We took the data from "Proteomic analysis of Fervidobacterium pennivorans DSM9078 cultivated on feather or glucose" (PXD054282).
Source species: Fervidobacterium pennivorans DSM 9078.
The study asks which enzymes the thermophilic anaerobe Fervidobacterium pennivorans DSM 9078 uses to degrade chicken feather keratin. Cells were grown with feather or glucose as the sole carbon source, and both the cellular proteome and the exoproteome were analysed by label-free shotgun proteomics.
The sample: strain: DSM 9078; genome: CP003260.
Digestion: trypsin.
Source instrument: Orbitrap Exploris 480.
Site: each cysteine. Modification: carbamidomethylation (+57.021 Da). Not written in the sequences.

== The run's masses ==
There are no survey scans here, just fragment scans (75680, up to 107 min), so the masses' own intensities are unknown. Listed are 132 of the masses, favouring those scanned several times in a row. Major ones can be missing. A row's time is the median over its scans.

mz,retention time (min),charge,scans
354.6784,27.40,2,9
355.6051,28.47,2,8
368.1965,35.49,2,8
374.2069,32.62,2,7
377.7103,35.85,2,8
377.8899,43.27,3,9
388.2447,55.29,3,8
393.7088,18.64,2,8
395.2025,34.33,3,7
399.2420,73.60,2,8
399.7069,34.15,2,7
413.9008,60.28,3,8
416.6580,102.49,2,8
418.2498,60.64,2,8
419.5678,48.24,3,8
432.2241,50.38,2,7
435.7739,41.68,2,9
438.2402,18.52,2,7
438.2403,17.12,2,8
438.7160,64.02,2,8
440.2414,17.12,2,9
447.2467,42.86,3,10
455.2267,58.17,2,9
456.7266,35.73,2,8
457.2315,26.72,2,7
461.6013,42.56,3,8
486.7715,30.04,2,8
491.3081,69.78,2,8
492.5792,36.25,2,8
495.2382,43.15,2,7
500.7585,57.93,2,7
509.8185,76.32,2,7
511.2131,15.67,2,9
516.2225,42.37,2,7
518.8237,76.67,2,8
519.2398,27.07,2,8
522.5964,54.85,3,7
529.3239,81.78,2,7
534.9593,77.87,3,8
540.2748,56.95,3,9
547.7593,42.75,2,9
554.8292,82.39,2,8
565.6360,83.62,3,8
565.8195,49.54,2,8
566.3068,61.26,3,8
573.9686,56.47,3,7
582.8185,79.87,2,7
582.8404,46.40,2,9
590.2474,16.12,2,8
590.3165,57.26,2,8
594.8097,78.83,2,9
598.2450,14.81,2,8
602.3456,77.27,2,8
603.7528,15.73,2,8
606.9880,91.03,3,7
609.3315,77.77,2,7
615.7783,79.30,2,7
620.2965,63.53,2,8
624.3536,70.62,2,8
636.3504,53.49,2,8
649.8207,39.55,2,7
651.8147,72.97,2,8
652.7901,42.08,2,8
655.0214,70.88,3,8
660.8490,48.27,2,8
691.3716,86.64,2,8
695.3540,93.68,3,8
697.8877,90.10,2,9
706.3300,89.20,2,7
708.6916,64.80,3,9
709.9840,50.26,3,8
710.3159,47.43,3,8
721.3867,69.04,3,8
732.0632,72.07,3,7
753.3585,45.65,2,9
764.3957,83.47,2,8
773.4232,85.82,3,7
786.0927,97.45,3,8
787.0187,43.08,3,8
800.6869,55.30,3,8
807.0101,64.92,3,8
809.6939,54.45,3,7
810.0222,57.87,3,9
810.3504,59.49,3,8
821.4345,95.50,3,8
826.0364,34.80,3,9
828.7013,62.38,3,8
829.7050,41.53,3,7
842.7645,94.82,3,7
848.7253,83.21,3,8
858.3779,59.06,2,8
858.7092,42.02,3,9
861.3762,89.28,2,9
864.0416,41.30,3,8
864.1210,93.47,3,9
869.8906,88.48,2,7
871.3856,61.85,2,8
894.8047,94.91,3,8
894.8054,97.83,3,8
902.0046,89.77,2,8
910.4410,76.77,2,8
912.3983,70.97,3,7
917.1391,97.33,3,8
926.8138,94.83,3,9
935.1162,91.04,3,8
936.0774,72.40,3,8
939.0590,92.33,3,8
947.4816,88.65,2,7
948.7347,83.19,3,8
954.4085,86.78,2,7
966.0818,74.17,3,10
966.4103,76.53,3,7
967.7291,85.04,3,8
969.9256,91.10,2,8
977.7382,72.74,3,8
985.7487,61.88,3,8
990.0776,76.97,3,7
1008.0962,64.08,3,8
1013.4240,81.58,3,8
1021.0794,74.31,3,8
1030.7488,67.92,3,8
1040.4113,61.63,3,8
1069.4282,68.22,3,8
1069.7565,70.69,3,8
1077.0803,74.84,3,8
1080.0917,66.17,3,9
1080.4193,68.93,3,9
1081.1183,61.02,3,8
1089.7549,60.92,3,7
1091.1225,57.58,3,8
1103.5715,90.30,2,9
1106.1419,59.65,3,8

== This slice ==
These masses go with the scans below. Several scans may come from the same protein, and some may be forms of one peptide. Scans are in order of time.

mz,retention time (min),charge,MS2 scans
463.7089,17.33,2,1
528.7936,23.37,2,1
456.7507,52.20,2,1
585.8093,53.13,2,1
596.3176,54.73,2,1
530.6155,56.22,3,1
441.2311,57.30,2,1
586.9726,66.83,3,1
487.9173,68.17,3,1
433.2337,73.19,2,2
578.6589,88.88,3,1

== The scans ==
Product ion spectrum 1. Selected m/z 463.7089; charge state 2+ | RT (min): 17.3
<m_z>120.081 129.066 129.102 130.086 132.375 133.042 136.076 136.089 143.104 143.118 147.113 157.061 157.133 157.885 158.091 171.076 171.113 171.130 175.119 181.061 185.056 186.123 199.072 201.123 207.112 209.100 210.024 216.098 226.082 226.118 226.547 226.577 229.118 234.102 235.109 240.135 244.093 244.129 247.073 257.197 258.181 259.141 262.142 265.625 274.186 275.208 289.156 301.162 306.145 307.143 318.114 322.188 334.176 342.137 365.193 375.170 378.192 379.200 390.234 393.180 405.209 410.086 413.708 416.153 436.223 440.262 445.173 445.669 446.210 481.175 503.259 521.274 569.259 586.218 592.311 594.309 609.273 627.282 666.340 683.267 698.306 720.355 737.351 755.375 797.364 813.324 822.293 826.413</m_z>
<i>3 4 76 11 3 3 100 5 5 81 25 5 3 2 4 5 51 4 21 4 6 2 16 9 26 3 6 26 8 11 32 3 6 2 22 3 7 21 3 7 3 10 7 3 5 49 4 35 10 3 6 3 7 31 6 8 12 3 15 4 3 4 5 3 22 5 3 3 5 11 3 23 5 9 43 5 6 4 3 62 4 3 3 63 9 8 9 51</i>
Best hit: IDESGYDK, probability 95%
Annotated peaks: {"129.102": "y1-H2O", "130.086": "y1-NH3", "136.076": "imm Y", "147.113": "y1", "201.123": "a2", "229.118": "b2", "244.129": "y2-H2O", "262.142": "y2", "569.259": "y5", "698.306": "y6", "813.324": "y7"}

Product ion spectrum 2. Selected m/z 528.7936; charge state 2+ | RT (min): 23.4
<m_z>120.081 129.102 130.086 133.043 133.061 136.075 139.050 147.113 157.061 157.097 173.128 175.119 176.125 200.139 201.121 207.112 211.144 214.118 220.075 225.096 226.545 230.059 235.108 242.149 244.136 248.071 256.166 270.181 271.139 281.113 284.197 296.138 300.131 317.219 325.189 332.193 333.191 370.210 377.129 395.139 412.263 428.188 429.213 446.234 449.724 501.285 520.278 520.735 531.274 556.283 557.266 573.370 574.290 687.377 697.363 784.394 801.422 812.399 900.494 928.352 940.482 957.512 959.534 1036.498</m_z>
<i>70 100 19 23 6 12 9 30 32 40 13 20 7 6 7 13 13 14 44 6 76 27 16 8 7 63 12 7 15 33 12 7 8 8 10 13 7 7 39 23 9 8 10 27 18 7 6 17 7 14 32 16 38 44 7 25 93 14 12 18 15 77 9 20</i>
Best hit: VGVNLQNGQK, probability 99%
Annotated peaks: {"129.102": "a2", "130.086": "y1-NH3", "147.113": "y1", "157.097": "b2", "214.118": "VN internal", "242.149": "LQ internal", "256.166": "b3", "271.139": "GVN internal", "300.131": "QNG internal", "332.193": "y3", "370.210": "b4", "428.188": "QNGQ internal", "429.213": "y4-NH3", "446.234": "y4", "520.278": "parent-NH3++", "557.266": "y5-NH3", "574.290": "y5", "687.377": "y6", "784.394": "y7-NH3", "801.422": "y7", "900.494": "y8", "940.482": "y9-NH3", "957.512": "y9"}

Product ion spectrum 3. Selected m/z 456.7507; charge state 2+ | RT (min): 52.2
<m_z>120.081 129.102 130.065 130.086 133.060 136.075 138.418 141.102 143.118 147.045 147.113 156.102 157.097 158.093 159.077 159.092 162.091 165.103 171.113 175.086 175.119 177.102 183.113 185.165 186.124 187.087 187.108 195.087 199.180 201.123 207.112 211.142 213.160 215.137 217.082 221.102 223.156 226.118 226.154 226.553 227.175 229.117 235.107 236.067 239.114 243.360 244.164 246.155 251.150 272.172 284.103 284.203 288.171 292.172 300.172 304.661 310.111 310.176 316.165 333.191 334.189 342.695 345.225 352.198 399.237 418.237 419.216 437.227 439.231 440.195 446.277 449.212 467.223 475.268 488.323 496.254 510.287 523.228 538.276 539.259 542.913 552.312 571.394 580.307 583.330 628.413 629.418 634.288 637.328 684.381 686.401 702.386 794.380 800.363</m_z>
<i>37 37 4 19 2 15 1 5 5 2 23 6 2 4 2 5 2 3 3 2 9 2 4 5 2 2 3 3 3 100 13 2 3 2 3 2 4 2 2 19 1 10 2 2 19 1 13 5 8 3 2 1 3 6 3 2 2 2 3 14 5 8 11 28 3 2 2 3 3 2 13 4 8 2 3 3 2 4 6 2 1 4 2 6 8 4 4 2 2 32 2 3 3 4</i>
Best hit: DITHLWK, probability 99%
Annotated peaks: {"129.102": "y1-H2O", "130.086": "y1-NH3", "147.113": "y1", "159.092": "imm W", "201.123": "a2", "229.117": "b2", "292.172": "y4++", "316.165": "y2-NH3", "333.191": "y2", "334.189": "ITH-H2O internal", "342.695": "y5++", "352.198": "ITH internal", "399.237": "y6++", "437.227": "HLW internal", "439.231": "a4", "446.277": "y3", "449.212": "b4-H2O", "467.223": "b4", "538.276": "THLW internal", "552.312": "a5", "580.307": "b5", "583.330": "y4", "684.381": "y5"}

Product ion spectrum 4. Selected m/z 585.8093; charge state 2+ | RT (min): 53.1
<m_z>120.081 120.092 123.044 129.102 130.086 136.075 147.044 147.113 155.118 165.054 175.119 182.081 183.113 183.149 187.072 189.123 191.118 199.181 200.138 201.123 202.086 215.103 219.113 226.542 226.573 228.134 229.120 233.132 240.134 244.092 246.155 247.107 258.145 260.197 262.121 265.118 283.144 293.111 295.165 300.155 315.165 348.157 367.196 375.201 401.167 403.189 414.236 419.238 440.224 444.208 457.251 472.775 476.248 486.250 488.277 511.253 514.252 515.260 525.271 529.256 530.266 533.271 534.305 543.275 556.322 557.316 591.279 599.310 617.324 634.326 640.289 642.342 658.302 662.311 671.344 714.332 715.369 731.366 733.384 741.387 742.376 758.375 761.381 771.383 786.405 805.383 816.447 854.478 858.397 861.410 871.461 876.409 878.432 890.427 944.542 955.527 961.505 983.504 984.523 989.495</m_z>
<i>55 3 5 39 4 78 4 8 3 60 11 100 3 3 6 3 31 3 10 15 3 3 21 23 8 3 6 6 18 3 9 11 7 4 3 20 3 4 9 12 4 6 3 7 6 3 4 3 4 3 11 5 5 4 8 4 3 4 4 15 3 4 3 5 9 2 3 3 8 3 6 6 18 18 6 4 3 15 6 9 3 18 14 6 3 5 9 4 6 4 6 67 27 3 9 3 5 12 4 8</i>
Best hit: ADLLSDVPANR, probability 90%
Annotated peaks: {"175.119": "y1", "187.072": "b2", "300.155": "b3", "440.224": "y4-NH3", "457.251": "y4", "556.322": "y5", "671.344": "y6", "758.375": "y7", "871.461": "y8"}

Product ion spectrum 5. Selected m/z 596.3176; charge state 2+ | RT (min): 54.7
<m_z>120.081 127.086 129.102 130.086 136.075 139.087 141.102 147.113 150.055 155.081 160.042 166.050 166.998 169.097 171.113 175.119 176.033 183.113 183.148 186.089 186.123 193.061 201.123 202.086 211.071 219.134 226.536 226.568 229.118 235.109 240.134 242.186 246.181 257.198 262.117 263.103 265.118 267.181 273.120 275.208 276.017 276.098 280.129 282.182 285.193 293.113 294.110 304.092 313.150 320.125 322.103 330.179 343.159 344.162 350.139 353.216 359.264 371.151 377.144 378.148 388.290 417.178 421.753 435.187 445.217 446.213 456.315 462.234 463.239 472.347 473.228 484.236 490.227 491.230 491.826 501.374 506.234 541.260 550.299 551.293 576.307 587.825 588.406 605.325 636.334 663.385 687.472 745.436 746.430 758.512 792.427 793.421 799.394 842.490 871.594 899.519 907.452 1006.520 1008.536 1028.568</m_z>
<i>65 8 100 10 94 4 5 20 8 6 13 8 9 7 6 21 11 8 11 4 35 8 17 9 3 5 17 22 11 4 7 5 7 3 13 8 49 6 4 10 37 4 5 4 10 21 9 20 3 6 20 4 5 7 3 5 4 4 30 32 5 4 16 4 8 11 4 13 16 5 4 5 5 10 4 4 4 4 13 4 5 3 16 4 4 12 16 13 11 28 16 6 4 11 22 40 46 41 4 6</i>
Best hit: YEGPGTDLIVK, probability 99%
Annotated peaks: {"129.102": "y1-H2O", "130.086": "y1-NH3", "136.075": "imm Y", "147.113": "y1", "246.181": "y2", "265.118": "a2", "293.113": "b2", "313.150": "GPGT internal", "350.139": "b3", "359.264": "y3", "421.753": "y8++", "472.347": "y4", "484.236": "PGTDL internal", "745.436": "y7", "842.490": "y8", "899.519": "y9", "1028.568": "y10"}

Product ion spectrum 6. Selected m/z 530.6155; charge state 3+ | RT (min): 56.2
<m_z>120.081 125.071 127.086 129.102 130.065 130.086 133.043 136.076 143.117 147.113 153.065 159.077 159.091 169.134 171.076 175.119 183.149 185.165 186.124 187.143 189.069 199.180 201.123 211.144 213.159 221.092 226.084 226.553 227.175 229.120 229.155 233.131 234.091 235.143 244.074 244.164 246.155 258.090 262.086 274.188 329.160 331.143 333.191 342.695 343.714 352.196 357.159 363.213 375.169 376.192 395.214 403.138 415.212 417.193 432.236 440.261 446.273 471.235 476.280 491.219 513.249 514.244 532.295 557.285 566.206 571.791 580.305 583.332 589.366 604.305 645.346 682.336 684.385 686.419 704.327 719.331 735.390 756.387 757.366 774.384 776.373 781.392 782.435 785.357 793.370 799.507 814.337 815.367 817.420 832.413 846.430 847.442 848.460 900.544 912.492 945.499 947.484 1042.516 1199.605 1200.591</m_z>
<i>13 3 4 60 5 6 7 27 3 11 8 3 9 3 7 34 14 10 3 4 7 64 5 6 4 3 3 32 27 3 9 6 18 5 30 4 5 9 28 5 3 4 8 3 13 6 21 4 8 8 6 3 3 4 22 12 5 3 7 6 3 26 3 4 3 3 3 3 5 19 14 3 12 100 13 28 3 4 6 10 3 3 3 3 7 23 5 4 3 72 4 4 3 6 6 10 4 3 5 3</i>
Against scan 3, the neutral mass is about 677.34 Da heavier. Recurring here: that scan's y1, y2, y3, y4, y5 and y5++.
Best hit: KVYGTEDITHLWK, probability 90%
Annotated peaks: {"129.102": "y1-H2O", "130.086": "y1-NH3", "136.076": "imm Y", "147.113": "y1", "159.091": "imm W", "211.144": "b2-NH3", "333.191": "y2", "342.695": "y5++", "446.273": "y3", "571.791": "y9++", "583.332": "y4", "684.385": "y5", "793.370": "b7", "912.492": "y7", "1199.605": "y10"}
Likely co-fragmented peptide: CTLPLTSIR, charge 2, m/z 530.79; its peaks: y1 175.119, b2 262.086, b3 375.169, y4 476.280, y5 589.366, y6 686.419, y7 799.507, y8 900.544

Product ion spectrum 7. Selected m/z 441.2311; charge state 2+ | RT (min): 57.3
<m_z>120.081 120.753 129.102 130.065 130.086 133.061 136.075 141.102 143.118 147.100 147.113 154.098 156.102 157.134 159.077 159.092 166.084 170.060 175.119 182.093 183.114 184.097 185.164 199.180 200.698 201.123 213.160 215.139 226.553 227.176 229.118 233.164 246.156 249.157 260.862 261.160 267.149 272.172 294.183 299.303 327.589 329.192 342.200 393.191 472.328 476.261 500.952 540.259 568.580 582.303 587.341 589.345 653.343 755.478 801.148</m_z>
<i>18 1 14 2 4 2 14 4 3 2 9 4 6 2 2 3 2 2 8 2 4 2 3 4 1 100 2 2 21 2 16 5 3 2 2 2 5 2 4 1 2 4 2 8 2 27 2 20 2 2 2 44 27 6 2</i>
Best hit: DILFM(+15.99)AR, probability 99%
Annotated peaks: {"120.081": "imm F", "175.119": "y1", "199.180": "IL-CO internal", "201.123": "a2", "227.176": "IL internal", "229.118": "b2", "233.164": "LF-CO internal", "246.156": "y2", "261.160": "LF internal", "329.192": "y3-CH4SO", "342.200": "b3", "393.191": "y3", "476.261": "y4-CH4SO", "540.259": "y4", "589.345": "y5-CH4SO", "653.343": "y5"}

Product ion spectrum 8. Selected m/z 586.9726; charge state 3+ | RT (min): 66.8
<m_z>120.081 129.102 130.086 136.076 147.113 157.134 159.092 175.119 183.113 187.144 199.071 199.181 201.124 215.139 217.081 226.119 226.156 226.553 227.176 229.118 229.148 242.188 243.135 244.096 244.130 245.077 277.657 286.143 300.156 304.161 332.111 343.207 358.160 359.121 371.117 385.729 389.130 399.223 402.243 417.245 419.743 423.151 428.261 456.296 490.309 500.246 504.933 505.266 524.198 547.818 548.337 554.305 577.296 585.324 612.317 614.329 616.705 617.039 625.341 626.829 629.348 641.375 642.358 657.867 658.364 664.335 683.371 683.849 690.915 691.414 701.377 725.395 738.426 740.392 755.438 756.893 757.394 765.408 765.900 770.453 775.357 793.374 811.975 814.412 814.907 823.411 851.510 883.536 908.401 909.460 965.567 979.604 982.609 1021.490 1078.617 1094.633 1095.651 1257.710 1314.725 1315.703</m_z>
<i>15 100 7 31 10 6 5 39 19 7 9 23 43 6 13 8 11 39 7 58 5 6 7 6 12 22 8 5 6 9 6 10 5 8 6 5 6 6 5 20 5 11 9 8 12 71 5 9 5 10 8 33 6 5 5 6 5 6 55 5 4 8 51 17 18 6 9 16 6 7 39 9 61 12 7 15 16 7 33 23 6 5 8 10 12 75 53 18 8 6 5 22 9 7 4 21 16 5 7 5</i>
Against scan 1, the neutral mass is about 832.49 Da heavier. The peaks in common include that scan's b2. Shifted by that mass: scan 1's y1 to 979.604 (y8 here), y2 to 1094.633 (y9 here).
Best hit: IDESGYDKLLAHLER, probability 99%
Annotated peaks: {"136.076": "imm Y", "175.119": "y1", "199.071": "ES-H2O internal", "199.181": "LL-CO internal", "201.124": "a2", "215.139": "LE-CO internal", "217.081": "ES internal", "227.176": "LL internal", "229.118": "b2", "242.188": "KL internal", "243.135": "LE internal", "244.130": "DK internal", "245.077": "DE internal", "277.657": "y4++", "304.161": "y2", "332.111": "DES internal", "358.160": "b3", "389.130": "DESG internal", "417.245": "y3", "423.151": "SGYD internal", "490.309": "y8++", "547.818": "y9++", "554.305": "y4", "625.341": "y5", "629.348": "y10++", "657.867": "y11++", "658.364": "y11++ isotope", "701.377": "y12++", "738.426": "y6", "756.893": "y13-H2O++", "757.394": "y13-NH3++", "765.900": "y13++", "814.412": "y14-H2O++", "814.907": "y14-NH3++", "823.411": "y14++", "851.510": "y7", "908.401": "b8", "979.604": "y8", "1021.490": "b9", "1094.633": "y9", "1314.725": "y11"}

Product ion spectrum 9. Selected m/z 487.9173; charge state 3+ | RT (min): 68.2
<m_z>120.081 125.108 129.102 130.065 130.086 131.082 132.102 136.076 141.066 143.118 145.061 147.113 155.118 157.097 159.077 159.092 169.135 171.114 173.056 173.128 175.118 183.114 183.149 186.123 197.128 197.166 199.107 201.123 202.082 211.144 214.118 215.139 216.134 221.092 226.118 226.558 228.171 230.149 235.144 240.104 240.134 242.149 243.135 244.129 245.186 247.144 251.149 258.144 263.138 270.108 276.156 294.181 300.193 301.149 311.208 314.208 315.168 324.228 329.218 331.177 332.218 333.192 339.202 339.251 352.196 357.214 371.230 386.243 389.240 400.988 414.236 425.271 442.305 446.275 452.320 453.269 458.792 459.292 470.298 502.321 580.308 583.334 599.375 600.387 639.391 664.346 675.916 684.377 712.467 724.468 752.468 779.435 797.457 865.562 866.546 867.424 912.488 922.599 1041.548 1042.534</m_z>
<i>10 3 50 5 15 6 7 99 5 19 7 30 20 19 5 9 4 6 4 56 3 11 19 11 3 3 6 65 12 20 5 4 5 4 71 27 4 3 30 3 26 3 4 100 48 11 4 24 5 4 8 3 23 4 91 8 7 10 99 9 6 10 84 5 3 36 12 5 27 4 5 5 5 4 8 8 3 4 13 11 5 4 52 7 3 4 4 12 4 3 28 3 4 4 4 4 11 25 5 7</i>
Against scan 6, the neutral mass is about 128.09 Da lighter. Recurring here: that scan's y1, y2, y3, y4, y5 and y7.
Best hit: VYGTEDITHLWK, probability 90%
Annotated peaks: {"129.102": "y1-H2O", "130.086": "y1-NH3", "136.076": "imm Y", "147.113": "y1", "159.092": "imm W", "235.144": "a2", "263.138": "b2", "333.192": "y2", "446.275": "y3", "583.334": "y4", "684.377": "y5", "797.457": "y6", "912.488": "y7", "1041.548": "y8"}

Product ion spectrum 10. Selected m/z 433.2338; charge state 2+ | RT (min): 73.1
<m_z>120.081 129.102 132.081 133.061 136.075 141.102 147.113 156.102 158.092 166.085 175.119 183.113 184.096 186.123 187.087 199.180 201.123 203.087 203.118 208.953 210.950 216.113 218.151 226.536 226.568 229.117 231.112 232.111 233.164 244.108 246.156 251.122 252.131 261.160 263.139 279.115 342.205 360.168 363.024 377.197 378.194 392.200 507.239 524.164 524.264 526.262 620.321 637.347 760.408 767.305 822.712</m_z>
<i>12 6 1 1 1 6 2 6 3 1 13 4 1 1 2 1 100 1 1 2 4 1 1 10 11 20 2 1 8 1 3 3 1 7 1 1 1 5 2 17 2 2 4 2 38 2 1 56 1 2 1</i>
Compared with scan 7, the neutral mass is about 15.99 Da lighter. Shared peaks include scan 7's b2, b3, y1 and y2. Shifted by that mass: scan 7's y3 to 377.197, y4 to 524.264, y5 to 637.347.
Best hit: DILFMAR, probability 99%
Annotated peaks: {"120.081": "imm F", "158.092": "y1-NH3", "175.119": "y1", "201.123": "a2", "203.087": "MA internal", "229.117": "b2", "233.164": "LF-CO internal", "246.156": "y2", "251.122": "FM-CO internal", "261.160": "LF internal", "279.115": "FM internal", "342.205": "b3", "360.168": "y3-NH3", "377.197": "y3", "392.200": "LFM internal", "507.239": "y4-NH3", "524.264": "y4", "637.347": "y5"}

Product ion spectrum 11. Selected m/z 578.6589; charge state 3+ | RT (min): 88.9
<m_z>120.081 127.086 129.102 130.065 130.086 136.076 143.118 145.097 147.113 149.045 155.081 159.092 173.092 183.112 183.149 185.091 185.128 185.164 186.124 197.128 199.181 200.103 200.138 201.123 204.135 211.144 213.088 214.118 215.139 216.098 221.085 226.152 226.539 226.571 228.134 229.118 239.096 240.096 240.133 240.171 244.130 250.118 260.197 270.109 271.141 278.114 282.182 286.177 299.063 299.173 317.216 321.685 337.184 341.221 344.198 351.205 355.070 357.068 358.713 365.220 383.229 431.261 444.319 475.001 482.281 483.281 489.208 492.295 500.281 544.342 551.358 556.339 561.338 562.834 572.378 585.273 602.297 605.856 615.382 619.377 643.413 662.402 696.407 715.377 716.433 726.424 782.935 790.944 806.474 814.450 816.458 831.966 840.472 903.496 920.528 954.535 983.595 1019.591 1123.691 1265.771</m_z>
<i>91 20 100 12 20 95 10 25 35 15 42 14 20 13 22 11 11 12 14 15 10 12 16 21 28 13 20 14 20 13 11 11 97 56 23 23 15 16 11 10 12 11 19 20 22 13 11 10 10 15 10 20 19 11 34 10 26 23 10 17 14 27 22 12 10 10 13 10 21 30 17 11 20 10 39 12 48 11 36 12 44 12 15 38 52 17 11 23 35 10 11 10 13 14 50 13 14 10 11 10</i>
Best hit: MDKNLLVNYAQAILK, probability 99%
Annotated peaks: {"129.102": "y1-H2O", "130.086": "y1-NH3", "136.076": "imm Y", "147.113": "y1", "260.197": "y2", "271.141": "AQA internal", "341.221": "NLL internal", "444.319": "y4", "489.208": "b4", "572.378": "y5", "585.273": "b5-NH3", "602.297": "b5", "643.413": "y6", "715.377": "b6", "806.474": "y7", "814.450": "b7", "903.496": "y8-NH3", "920.528": "y8", "1019.591": "y9"}

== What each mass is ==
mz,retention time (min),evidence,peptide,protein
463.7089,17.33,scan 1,IDESGYDK,Leucyl aminopeptidase (Aminopeptidase T) (H9UC08)
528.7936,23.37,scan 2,VGVNLQNGQK,Leucyl aminopeptidase (Aminopeptidase T) (H9UC08)
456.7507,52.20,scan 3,DITHLWK,Leucyl aminopeptidase (Aminopeptidase T) (H9UC08)
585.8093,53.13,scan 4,ADLLSDVPANR,Leucyl aminopeptidase (Aminopeptidase T) (H9UC08)
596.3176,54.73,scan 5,YEGPGTDLIVK,Leucyl aminopeptidase (Aminopeptidase T) (H9UC08)
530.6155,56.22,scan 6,KVYGTEDITHLWK,Leucyl aminopeptidase (Aminopeptidase T) (H9UC08)
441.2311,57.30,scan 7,DILFM(+15.99)AR,Leucyl aminopeptidase (Aminopeptidase T) (H9UC08)
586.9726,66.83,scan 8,IDESGYDKLLAHLER,Leucyl aminopeptidase (Aminopeptidase T) (H9UC08)
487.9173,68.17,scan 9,VYGTEDITHLWK,Leucyl aminopeptidase (Aminopeptidase T) (H9UC08)
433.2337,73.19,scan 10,DILFMAR,Leucyl aminopeptidase (Aminopeptidase T) (H9UC08)
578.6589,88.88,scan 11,MDKNLLVNYAQAILK,Leucyl aminopeptidase (Aminopeptidase T) (H9UC08)

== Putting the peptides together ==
- Scans 1, 2, 3, 4, 5, 6, 7, 8, 9, 10 and 11: 10 peptides of Leucyl aminopeptidase (Aminopeptidase T) (Ferpe_0941, H9UC08). These scans cover residues 1-25, 104-114, 153-187 and 205-215 of its 398 residues.